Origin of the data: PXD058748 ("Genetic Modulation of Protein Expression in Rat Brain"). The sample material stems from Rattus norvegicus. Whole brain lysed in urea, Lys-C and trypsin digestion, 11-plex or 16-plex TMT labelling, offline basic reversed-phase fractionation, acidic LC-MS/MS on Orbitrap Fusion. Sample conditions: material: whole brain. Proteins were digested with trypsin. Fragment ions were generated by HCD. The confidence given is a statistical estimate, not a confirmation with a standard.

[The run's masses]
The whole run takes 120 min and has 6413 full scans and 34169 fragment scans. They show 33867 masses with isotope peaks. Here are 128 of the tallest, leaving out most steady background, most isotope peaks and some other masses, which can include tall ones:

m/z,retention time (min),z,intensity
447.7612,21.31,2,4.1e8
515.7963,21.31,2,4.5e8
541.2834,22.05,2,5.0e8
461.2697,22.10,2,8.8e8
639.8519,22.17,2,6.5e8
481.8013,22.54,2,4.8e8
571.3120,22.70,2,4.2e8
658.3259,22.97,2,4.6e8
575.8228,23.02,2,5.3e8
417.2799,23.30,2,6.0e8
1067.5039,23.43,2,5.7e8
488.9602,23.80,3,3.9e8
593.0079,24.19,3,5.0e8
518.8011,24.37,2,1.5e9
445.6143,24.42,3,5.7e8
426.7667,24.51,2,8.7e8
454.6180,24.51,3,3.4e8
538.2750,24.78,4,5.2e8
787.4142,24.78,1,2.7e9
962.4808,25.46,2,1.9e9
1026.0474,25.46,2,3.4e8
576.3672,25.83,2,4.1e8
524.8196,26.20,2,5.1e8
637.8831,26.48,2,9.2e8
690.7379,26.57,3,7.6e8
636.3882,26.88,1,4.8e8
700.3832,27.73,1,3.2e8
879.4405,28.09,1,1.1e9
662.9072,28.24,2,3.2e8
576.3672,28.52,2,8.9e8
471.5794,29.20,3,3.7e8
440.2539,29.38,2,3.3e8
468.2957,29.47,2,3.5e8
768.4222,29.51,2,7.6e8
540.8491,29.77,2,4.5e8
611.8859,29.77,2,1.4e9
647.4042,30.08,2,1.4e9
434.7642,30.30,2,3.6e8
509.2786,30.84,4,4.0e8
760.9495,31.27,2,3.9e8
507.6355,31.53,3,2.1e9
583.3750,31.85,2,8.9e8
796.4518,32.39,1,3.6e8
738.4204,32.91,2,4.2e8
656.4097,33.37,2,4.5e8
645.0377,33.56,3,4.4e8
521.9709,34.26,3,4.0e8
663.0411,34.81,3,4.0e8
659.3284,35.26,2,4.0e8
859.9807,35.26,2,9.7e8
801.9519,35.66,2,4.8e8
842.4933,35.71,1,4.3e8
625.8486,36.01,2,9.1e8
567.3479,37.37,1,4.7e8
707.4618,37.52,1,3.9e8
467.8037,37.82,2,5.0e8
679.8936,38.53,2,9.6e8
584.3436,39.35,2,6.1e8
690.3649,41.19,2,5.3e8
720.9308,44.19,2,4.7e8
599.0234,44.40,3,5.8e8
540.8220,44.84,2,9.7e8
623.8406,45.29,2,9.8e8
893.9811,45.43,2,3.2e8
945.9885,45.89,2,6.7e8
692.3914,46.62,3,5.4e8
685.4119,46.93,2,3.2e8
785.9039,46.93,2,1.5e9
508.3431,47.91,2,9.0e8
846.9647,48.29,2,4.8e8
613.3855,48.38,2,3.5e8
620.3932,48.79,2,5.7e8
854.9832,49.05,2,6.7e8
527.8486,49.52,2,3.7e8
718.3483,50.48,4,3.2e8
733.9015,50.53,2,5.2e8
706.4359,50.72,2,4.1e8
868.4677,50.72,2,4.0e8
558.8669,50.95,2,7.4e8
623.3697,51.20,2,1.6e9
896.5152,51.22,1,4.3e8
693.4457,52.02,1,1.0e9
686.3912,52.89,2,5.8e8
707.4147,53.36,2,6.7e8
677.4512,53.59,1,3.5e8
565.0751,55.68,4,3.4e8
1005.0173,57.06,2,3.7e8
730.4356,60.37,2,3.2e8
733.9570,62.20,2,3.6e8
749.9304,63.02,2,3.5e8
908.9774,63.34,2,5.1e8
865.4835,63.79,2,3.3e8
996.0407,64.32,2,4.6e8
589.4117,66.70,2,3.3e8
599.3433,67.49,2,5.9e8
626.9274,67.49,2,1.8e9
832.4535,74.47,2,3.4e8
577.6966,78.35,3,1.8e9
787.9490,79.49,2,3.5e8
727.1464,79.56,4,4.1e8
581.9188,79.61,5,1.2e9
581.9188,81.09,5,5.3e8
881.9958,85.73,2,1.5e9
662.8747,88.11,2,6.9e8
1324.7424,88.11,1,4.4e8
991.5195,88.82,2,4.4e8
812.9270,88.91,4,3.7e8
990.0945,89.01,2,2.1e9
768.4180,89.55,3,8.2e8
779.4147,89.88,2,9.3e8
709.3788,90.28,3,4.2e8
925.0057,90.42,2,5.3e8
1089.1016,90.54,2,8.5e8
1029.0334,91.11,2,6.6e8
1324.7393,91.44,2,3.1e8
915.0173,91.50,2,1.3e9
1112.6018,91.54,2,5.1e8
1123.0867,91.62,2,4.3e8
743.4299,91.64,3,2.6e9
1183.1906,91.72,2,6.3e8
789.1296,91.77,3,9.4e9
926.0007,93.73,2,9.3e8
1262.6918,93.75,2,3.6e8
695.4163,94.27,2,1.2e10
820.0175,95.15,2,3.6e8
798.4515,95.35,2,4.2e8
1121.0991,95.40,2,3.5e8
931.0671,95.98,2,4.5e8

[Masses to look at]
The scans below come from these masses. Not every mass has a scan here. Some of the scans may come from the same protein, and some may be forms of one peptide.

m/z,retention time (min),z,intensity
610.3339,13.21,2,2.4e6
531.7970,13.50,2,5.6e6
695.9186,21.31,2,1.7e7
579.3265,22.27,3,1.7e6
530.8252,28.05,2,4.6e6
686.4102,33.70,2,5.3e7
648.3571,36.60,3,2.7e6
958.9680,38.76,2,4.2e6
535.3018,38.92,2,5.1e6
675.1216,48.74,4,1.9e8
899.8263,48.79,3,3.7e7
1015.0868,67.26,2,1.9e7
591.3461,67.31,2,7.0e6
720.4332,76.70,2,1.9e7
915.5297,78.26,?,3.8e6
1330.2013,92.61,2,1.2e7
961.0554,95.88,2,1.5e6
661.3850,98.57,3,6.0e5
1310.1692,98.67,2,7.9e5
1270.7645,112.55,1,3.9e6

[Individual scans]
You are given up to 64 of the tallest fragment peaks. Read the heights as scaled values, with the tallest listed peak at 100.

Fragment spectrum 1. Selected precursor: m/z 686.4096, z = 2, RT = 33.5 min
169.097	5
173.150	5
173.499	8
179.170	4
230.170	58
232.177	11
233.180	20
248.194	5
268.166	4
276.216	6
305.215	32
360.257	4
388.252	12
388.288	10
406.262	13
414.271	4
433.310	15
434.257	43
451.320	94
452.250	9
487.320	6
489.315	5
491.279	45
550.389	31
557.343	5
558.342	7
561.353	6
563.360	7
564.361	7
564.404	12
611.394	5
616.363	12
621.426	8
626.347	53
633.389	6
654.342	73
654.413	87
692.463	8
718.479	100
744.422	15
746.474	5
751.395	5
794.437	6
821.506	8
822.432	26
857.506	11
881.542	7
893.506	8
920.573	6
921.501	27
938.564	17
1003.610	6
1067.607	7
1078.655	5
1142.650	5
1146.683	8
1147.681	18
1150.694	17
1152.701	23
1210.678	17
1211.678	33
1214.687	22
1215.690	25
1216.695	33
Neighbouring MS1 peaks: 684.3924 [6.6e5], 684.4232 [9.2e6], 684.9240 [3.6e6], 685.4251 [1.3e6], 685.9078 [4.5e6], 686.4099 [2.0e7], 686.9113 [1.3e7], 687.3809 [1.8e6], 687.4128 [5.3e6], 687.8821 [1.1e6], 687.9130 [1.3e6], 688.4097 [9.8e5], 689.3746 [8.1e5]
Fragment ions:
169.10 int. PA
268.17 int. PAV
305.22 intact tag
406.26 a1
433.31 y1-H2O
434.26 b1
451.32 y1
491.28 b2
550.39 y2
621.43 y3
626.35 a3
654.34 b3
718.48 y4
751.40 b4
794.44 a5
822.43 b5
881.54 y5
893.51 a6
921.50 b6
938.56 y6
Putative peptide: [+304.2071]-EGYPAVK[+304.2071]
Confidence: 99%

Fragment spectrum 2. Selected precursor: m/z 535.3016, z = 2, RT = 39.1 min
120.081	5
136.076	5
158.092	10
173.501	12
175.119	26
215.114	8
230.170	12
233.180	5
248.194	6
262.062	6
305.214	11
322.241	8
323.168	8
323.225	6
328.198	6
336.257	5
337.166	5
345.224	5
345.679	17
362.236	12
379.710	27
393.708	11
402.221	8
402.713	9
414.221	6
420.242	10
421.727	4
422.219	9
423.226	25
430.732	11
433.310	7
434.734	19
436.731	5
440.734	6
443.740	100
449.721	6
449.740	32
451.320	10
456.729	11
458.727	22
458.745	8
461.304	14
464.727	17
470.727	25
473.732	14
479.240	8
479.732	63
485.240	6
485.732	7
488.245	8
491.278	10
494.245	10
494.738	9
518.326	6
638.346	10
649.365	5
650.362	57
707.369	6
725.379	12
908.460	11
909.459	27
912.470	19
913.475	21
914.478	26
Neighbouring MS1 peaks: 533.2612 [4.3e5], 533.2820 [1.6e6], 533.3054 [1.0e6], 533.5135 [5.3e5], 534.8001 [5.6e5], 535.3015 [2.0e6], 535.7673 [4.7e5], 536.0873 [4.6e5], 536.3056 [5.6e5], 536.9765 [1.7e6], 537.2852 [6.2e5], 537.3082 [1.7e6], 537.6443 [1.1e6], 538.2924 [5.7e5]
Fragment ions:
120.08 immonium F
158.09 y1-NH3
175.12 y1
215.11 y2-NH3
305.21 intact tag
328.20 y3-NH3
345.22 y3
420.24 b1
491.28 b2
638.35 b3
650.36 y6
707.37 b4-H2O
725.38 b4
Putative peptide: [+304.2071]-DAFSLGR
Confidence: 98%

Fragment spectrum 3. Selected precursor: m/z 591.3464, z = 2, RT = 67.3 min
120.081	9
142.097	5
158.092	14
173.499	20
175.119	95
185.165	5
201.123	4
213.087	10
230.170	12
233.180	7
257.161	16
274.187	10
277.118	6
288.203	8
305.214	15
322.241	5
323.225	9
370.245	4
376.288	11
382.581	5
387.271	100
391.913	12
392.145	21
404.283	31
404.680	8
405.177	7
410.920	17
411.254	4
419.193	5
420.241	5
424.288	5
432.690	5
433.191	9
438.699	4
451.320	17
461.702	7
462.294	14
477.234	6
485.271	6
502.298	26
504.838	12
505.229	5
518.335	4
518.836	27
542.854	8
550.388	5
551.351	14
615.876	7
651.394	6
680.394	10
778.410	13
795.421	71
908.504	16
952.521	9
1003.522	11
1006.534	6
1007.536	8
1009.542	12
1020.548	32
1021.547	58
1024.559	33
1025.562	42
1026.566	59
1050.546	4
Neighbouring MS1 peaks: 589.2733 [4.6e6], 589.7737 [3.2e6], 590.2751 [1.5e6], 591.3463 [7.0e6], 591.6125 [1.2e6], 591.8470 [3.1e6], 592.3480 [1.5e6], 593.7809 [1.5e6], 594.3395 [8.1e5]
Fragment ions:
120.08 immonium F
158.09 y1-NH3
175.12 y1
257.16 y2-NH3
274.19 y2
277.12 int. FE
305.21 intact tag
370.25 y3-NH3
376.29 a1
387.27 y3
392.15 int. FED
404.28 b1
485.27 y4-NH3
502.30 y4
505.23 int. FEDI
551.35 b2
680.39 b3
778.41 y6
795.42 b4
908.50 b5
Putative peptide: [+304.2071]-VFEDIVR
Confidence: 99%

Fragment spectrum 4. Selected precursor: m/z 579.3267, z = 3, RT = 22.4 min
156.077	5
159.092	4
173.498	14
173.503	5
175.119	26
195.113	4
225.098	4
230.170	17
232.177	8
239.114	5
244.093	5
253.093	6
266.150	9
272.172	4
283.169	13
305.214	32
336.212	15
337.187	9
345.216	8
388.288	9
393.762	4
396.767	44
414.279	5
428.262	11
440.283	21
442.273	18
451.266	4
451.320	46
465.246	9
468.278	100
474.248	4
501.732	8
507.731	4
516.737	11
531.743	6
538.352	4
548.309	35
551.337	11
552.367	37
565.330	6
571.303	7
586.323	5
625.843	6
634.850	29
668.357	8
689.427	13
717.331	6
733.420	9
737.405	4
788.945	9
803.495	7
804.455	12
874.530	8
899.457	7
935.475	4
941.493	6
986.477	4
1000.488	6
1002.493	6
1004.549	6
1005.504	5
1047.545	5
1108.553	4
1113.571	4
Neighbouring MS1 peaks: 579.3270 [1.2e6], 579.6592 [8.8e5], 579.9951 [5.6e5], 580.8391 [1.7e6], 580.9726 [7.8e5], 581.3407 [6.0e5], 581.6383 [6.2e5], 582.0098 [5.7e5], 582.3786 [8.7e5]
Fragment ions:
195.11 int. PP
225.10 int. DH-CO
239.11 int. HT
244.09 int. QD
253.09 int. DH
266.15 int. PPA
305.21 intact tag
336.21 y3-H2O(2+)
337.19 int. PPAA
345.22 y3(2+)
440.28 a1
451.32 y1
465.25 int. PPAAQ
468.28 b1
552.37 y2
565.33 b2
586.32 y8(2+)
625.84 y9-H2O(2+)
634.85 y9(2+)
689.43 y3
733.42 b4
804.46 b5
1047.55 b7
Putative peptide: [+304.2071]-YPPAAQDHTK[+304.2071]
Confidence: 99%

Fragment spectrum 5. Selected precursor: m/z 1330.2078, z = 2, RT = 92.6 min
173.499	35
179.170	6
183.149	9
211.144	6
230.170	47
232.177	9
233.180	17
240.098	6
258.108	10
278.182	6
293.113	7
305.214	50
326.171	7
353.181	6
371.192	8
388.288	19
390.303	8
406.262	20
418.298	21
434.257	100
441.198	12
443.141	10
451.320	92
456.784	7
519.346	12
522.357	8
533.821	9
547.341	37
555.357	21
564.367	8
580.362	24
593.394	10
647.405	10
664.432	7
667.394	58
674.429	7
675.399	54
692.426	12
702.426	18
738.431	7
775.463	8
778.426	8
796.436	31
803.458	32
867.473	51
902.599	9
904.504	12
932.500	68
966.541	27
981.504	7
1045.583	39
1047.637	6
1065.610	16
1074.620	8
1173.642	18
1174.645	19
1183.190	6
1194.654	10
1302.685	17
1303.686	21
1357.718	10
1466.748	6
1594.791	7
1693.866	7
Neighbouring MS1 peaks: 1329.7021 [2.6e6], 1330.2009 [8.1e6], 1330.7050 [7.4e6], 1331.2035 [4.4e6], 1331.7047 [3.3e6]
Fragment ions:
240.10 int. QE-H2O
258.11 int. QE
293.11 int. EY
305.21 intact tag
353.18 int. QEL-H2O
371.19 int. QEL
406.26 a1
434.26 b1
451.32 y1
519.35 a2
547.34 b2
580.36 y2
647.41 a3
667.39 y3
675.40 b3
775.46 a4
778.43 y4-H2O
796.44 y4
803.46 b4
867.47 y5
904.50 a5
932.50 b5
966.54 y6
1045.58 b6
1065.61 y7
1173.64 b7
1174.65 b7 iso1
1194.65 y8
1302.69 b8
1303.69 b8 iso1
1357.72 y9
1594.79 b10
1693.87 b11
Putative peptide: [+304.2071]-ELQQELQEYEVVAESEK[+304.2071]
Confidence: 90%

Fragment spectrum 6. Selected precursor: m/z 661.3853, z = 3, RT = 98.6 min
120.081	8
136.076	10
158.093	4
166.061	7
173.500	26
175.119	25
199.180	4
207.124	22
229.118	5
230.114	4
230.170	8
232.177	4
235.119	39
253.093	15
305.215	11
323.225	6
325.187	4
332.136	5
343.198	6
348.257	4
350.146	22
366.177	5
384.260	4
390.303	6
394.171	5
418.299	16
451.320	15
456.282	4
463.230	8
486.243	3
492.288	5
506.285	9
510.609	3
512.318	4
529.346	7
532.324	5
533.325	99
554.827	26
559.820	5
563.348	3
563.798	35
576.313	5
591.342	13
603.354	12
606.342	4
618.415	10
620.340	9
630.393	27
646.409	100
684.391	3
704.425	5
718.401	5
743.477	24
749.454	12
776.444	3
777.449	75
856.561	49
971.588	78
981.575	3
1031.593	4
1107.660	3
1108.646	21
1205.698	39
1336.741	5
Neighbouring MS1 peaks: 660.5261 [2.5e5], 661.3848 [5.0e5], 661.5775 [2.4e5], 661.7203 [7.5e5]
Fragment ions:
158.09 y1-NH3
175.12 y1
207.12 int. PH-CO
229.12 int. DL
230.11 int. TQ
235.12 int. PH
253.09 int. HD
305.22 intact tag
325.19 int. ITQ-H2O
343.20 int. ITQ
350.15 int. PHD
366.18 int. HDL
384.26 y3-NH3
390.30 a1
418.30 b1
456.28 int. LITQ
463.23 int. PHDL
506.29 b6(2+)
512.32 y4-NH3
529.35 y4
533.33 b2
554.83 y9(2+)
563.80 b7(2+)
576.31 int. PHDLI
603.35 y10(2+)
618.42 a3
620.34 b8(2+)
630.39 y5
646.41 b3
718.40 b10-H2O(2+)
743.48 y6
749.45 a4
777.45 b4
856.56 y7
971.59 y8
1108.65 y9
1205.70 y10
1336.74 y11
Putative peptide: [+304.2071]-IDLMPHDLITQLLR
Confidence: 99%

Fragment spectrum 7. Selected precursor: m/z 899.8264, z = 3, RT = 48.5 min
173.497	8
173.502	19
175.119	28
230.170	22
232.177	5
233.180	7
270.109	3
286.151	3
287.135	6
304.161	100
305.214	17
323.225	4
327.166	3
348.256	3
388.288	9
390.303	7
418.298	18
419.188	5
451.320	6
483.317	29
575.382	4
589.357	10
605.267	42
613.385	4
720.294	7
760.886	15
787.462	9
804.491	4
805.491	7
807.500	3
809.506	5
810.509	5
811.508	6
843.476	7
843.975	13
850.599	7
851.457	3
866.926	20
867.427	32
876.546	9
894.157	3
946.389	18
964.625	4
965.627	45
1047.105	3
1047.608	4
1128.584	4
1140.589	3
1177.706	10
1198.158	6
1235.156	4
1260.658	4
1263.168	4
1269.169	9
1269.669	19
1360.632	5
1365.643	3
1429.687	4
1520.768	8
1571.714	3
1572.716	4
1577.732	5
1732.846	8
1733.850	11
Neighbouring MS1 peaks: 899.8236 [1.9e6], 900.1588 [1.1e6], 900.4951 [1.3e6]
Fragment ions:
175.12 y1
286.15 y2-H2O
287.14 y2-NH3
304.16 y2
305.21 intact tag
390.30 a1
418.30 b1
419.19 y3
483.32 b3(2+)
575.38 int. AAK[+304.2071]
589.36 b5(2+)
605.27 y4
720.29 y5
760.89 y10(2+)
787.46 int. PDAAK[+304.2071]
850.60 b2
866.93 y12(2+)
867.43 y12(2+) iso1
876.55 b8(2+)
894.16 parent-NH3(3+)
946.39 y7
965.63 b3
1047.11 b11(2+)
1047.61 b11(2+) iso1
1140.59 y14(2+)
1177.71 b5
1520.77 y10
1732.85 y12
1733.85 y12 iso1
Putative peptide: [+304.2071]-IK[+304.2071]DPDAAK[+304.2071]PEDWDER
Confidence: 99%

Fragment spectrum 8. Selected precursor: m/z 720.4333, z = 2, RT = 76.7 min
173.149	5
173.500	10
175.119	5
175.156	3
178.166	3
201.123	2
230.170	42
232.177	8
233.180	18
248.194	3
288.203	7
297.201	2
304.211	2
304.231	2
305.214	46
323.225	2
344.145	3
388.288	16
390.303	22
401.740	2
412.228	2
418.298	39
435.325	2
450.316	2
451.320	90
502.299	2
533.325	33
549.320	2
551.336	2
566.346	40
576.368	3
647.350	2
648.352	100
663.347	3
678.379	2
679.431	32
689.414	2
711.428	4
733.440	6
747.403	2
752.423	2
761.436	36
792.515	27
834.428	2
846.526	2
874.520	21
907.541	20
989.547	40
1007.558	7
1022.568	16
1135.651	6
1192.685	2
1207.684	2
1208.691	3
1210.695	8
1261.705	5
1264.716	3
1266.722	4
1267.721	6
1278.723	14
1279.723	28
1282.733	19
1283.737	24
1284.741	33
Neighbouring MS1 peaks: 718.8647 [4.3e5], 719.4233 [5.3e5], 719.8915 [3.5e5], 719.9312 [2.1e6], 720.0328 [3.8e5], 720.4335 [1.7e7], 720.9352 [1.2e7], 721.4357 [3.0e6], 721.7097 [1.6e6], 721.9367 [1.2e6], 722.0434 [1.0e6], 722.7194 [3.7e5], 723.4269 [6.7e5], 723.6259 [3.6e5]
Fragment ions:
305.21 intact tag
344.15 int. DDI
390.30 a1
418.30 b1
451.32 y1
533.33 b2
549.32 y2-NH3
566.35 y2
648.35 b3
679.43 y3
711.43 parent-H2O(2+)
733.44 a4
761.44 b4
792.52 y4
846.53 a5
874.52 b5
907.54 y5
989.55 b6
1022.57 y6
Putative peptide: [+304.2071]-IDDILDK[+304.2071]
Confidence: 60%
Alternatives: [+304.2071]-IDDLIDK[+304.2071] (35%)

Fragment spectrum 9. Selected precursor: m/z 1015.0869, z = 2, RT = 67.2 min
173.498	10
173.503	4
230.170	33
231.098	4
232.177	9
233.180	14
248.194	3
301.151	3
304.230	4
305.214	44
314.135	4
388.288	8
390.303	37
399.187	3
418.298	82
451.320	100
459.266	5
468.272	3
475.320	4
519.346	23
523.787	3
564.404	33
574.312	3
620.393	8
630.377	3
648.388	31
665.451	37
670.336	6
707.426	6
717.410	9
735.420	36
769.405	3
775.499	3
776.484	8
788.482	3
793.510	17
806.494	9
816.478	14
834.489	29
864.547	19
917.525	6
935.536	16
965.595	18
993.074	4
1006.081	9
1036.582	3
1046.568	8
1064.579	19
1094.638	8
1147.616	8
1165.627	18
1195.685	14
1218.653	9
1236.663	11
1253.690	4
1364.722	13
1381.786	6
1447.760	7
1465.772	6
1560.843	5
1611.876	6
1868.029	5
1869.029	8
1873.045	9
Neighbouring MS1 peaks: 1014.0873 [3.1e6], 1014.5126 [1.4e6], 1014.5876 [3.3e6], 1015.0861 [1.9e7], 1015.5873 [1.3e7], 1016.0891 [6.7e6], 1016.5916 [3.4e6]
Fragment ions:
231.10 int. TE
301.15 int. TAQ
305.21 intact tag
390.30 a1
418.30 b1
451.32 y1
519.35 b2
564.40 y2
620.39 a3
630.38 b3-H2O
648.39 b3
665.45 y3
707.43 a4
717.41 b4-H2O
735.42 b4
775.50 y4-H2O
776.48 y4-NH3
793.51 y4
806.49 a5
816.48 b5-H2O
834.49 b5
864.55 y5
917.53 b6-H2O
935.54 b6
965.60 y6
1006.08 parent-H2O(2+)
1036.58 a7
1046.57 b7-H2O
1064.58 b7
1094.64 y7
1147.62 b8-H2O
1165.63 b8
1195.69 y8
1218.65 b9-H2O
1236.66 b9
1364.72 b10
1381.79 y10
1447.76 b11-H2O
1465.77 b11
1560.84 b12-H2O
1611.88 y12
Putative peptide: [+304.2071]-ITESVTETAQTIK[+304.2071]
Confidence: 99%

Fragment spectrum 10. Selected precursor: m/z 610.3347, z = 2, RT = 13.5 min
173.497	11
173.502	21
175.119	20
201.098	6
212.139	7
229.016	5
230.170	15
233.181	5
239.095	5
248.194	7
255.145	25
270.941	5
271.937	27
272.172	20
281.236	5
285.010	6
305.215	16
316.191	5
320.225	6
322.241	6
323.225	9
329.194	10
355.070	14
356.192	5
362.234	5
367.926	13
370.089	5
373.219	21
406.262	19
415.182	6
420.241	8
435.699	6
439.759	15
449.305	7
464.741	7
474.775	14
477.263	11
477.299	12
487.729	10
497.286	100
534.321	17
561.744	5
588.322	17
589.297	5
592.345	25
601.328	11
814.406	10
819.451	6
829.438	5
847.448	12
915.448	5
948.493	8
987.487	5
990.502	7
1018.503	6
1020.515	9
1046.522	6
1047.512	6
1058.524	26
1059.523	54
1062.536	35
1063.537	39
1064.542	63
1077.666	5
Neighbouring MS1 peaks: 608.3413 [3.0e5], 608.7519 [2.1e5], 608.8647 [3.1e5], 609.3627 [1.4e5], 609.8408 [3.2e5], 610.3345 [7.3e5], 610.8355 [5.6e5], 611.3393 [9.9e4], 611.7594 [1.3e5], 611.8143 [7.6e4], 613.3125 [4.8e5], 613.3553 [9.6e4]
Fragment ions:
175.12 y1
255.15 y2-NH3
272.17 y2
305.22 intact tag
356.19 y3-NH3
373.22 y3
406.26 b1
415.18 int. PSET
449.31 a2
477.30 b2
534.32 b3
589.30 y5
601.33 parent-H2O(2+)
814.41 y8
819.45 a6
829.44 b6-H2O
847.45 b6
948.49 b7
Putative peptide: [+304.2071]-TAGPSETPR
Confidence: 99%

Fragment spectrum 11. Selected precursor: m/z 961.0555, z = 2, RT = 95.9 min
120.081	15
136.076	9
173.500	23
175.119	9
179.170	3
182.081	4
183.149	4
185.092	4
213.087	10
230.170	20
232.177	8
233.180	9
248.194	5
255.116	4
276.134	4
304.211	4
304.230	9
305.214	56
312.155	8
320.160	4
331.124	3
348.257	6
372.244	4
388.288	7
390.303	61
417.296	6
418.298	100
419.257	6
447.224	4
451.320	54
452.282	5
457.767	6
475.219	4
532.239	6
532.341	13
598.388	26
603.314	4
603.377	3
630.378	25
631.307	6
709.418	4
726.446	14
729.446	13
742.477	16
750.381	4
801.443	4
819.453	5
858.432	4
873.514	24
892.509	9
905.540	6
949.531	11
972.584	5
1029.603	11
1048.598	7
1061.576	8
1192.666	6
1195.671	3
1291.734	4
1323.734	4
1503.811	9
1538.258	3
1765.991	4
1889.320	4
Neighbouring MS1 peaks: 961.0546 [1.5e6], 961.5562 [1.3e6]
Fragment ions:
120.08 immonium F
136.08 immonium Y
185.09 int. PD-CO
213.09 int. PD
276.13 int. FQ
305.21 intact tag
312.16 int. PDV
320.16 int. VYG
390.30 a1
418.30 b1
451.32 y1
475.22 int. PDVY
532.24 int. PDVYG
598.39 y2
630.38 b3
631.31 int. PDVYGV
709.42 y3-NH3
726.45 y3
729.45 b4
873.51 y4
892.51 b5
949.53 b6
972.58 y5
1029.60 y6
1048.60 b7
1192.67 y7
1195.67 b8
1291.73 y8
1323.73 b9
1503.81 y10
Putative peptide: [+304.2071]-LPDVYGVFQFK[+304.2071]
Confidence: 99%

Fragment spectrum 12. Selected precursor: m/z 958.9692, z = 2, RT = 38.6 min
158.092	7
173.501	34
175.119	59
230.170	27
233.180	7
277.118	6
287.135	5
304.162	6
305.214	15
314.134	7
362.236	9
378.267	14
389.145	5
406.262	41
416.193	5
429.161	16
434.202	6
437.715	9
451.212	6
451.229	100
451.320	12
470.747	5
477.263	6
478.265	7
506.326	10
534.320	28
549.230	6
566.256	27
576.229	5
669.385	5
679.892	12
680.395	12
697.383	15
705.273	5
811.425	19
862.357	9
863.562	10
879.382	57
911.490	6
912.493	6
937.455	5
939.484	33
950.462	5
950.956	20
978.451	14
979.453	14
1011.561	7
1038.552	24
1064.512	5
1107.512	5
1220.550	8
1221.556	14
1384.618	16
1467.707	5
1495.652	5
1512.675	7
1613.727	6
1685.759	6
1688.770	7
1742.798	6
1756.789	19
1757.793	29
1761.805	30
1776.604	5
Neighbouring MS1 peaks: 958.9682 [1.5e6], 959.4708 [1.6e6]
Fragment ions:
158.09 y1-NH3
175.12 y1
277.12 int. FE
287.14 y2-NH3
304.16 y2
305.21 intact tag
314.13 int. PSE
378.27 a1
406.26 b1
429.16 int. PSED
434.20 y3-NH3
451.23 y3
506.33 a2
534.32 b2
549.23 y4-NH3
566.26 y4
576.23 int. PSEDF
669.39 a3
697.38 b3
705.27 int. PSEDFE
811.43 b4
862.36 y7-NH3
879.38 y7
911.49 a5
912.49 a5 iso1
939.48 b5
950.46 parent-NH3(2+)
978.45 y8
979.45 y8 iso1
1038.55 b6
1220.55 y10
Putative peptide: [+304.2071]-TQYNQVPSEDFER
Confidence: 99%

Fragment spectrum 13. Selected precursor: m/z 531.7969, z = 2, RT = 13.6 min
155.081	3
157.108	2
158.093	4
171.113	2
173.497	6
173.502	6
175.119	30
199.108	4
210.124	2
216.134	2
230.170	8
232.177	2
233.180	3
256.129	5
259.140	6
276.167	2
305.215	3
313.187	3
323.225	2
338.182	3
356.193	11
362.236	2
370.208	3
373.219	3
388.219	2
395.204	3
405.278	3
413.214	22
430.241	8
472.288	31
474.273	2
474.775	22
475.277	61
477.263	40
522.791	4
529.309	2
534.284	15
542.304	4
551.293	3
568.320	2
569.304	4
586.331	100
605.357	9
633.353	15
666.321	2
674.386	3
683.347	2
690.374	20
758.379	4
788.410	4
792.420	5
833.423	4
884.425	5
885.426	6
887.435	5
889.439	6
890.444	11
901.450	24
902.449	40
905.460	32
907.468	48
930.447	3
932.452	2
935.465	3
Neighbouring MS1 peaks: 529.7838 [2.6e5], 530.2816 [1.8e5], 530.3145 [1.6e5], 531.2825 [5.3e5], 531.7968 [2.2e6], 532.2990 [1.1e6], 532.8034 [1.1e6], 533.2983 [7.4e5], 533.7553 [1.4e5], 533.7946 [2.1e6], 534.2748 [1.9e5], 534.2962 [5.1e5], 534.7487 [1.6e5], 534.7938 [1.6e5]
Fragment ions:
155.08 int. GP
157.11 y1-H2O
158.09 y1-NH3
171.11 int. PT-CO
175.12 y1
199.11 int. PT
256.13 int. GPT
259.14 y2-NH3
276.17 y2
305.22 intact tag
356.19 y3-NH3
362.24 b1
373.22 y3
413.21 y4-NH3
430.24 y4
477.26 b2
522.79 parent-H2O(2+)
529.31 y5
534.28 b3
568.32 y6-H2O
569.30 y6-NH3
586.33 y6
605.36 a4
633.35 b4
683.35 y7-H2O
690.37 b5
Putative peptide: [+304.2071]-GDGVGPTR
Confidence: 99%

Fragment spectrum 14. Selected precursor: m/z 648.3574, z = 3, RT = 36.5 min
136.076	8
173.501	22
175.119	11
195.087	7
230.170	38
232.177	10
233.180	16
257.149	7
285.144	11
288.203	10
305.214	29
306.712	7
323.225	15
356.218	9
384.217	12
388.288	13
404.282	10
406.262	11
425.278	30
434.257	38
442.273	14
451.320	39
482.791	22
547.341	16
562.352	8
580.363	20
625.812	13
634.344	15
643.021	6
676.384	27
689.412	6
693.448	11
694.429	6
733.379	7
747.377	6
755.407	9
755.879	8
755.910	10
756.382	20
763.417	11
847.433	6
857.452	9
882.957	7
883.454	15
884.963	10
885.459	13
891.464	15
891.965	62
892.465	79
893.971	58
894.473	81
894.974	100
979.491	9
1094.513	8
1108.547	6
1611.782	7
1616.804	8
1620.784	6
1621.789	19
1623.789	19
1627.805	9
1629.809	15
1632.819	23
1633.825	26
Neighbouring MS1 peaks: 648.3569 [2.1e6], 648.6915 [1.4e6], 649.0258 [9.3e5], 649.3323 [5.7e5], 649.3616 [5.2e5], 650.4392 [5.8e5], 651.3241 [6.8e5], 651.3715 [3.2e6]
Fragment ions:
305.21 intact tag
406.26 a1
425.28 y4(2+)
434.26 b1
451.32 y1
482.79 y5(2+)
547.34 b2
562.35 y2-H2O
580.36 y2
625.81 b8(2+)
634.34 y8(2+)
676.38 b3
693.45 y3
755.41 y10(2+)
755.91 y10(2+) iso1
763.42 b4
979.49 b6
1094.51 b7
Putative peptide: [+304.2071]-ELESSEDRLEK[+304.2071]
Confidence: 99%

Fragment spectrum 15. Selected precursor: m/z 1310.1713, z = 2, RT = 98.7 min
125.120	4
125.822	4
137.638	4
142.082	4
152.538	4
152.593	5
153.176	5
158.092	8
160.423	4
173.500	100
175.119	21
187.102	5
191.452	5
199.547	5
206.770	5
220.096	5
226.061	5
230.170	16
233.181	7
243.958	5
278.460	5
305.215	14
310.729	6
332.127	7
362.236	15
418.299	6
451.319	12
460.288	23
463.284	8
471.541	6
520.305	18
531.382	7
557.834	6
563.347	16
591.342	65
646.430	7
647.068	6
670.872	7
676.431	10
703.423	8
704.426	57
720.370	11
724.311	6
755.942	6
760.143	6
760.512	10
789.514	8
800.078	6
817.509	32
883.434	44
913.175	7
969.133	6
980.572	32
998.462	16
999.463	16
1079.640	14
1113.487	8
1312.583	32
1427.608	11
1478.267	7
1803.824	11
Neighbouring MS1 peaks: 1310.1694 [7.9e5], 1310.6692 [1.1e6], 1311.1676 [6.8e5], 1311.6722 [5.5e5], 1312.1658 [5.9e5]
Fragment ions:
158.09 y1-NH3
175.12 y1
305.22 intact tag
332.13 int. MEA
362.24 b1
460.29 y4
463.28 b2
520.31 b3
563.35 a4
591.34 b4
676.43 a5
704.43 b5
720.37 y6
789.51 a6
817.51 b6
883.43 y7
980.57 b7
998.46 y8
999.46 y8 iso1
1079.64 b8
1113.49 y9
1312.58 y11
1427.61 y12
Putative peptide: [+304.2071]-GTGALIYVIDAQDDYMEALTR
Confidence: 99%

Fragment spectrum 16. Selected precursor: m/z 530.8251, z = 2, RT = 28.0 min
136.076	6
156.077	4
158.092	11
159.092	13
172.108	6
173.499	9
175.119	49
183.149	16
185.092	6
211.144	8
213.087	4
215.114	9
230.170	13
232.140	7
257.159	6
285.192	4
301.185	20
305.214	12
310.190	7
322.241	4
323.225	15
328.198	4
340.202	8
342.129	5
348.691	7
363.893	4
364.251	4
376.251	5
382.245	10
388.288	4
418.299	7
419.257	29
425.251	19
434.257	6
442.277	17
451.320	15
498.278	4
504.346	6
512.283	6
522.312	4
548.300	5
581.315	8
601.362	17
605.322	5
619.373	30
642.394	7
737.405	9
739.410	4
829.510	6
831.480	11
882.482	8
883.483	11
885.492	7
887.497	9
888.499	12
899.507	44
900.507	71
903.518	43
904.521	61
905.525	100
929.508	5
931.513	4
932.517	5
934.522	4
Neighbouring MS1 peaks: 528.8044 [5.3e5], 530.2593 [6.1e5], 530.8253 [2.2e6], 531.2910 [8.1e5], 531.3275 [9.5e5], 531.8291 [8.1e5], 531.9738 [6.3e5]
Fragment ions: none
Putative peptide: no peptide assigned

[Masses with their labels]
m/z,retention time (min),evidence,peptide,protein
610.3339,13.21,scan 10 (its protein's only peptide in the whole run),[+304.2071]-TAGPSETPR,Tmem245 (rests on one peptide)
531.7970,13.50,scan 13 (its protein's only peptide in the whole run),[+304.2071]-GDGVGPTR,Prrc2a (rests on one peptide)
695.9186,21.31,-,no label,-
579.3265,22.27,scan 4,[+304.2071]-YPPAAQDHTK[+304.2071],Luzp1
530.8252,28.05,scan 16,no label,-
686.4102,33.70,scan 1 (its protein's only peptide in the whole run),[+304.2071]-EGYPAVK[+304.2071],Pdk3 (rests on one peptide)
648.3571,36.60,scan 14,[+304.2071]-ELESSEDRLEK[+304.2071],Luzp1
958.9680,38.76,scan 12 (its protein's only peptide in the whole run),[+304.2071]-TQYNQVPSEDFER,Cxadr (rests on one peptide)
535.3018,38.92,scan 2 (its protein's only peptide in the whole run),[+304.2071]-DAFSLGR,Bltp3a (rests on one peptide)
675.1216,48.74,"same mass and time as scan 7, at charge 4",[+304.2071]-IK[+304.2071]DPDAAK[+304.2071]PEDWDER,Calr
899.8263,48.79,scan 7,[+304.2071]-IK[+304.2071]DPDAAK[+304.2071]PEDWDER,Calr
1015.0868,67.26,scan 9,[+304.2071]-ITESVTETAQTIK[+304.2071],Syap1
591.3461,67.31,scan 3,[+304.2071]-VFEDIVR,Ocrl
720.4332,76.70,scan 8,[+304.2071]-IDDILDK[+304.2071] (I or L uncertain),Syap1 (or a close relative)
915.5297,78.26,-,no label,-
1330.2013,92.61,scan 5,[+304.2071]-ELQQELQEYEVVAESEK[+304.2071],Syap1
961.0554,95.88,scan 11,[+304.2071]-LPDVYGVFQFK[+304.2071],Ddost
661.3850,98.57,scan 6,[+304.2071]-IDLMPHDLITQLLR,Tubgcp2
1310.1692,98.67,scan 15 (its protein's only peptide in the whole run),[+304.2071]-GTGALIYVIDAQDDYMEALTR,Rragc (rests on one peptide)
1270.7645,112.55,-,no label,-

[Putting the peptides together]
- Scans 4 and 14: 2 peptides of Leucine zipper protein 1 (Luzp1, Q9ESV1). These scans cover residues 164-174 and 478-487 of its 1051 residues.
- Scans 5, 8 and 9: 3 peptides of Synapse-associated protein 1 (Syap1, A6K2N4). These scans cover residues 81-93, 101-107 and 328-344 of its 360 residues. 1 of the peptides could also come from a close relative.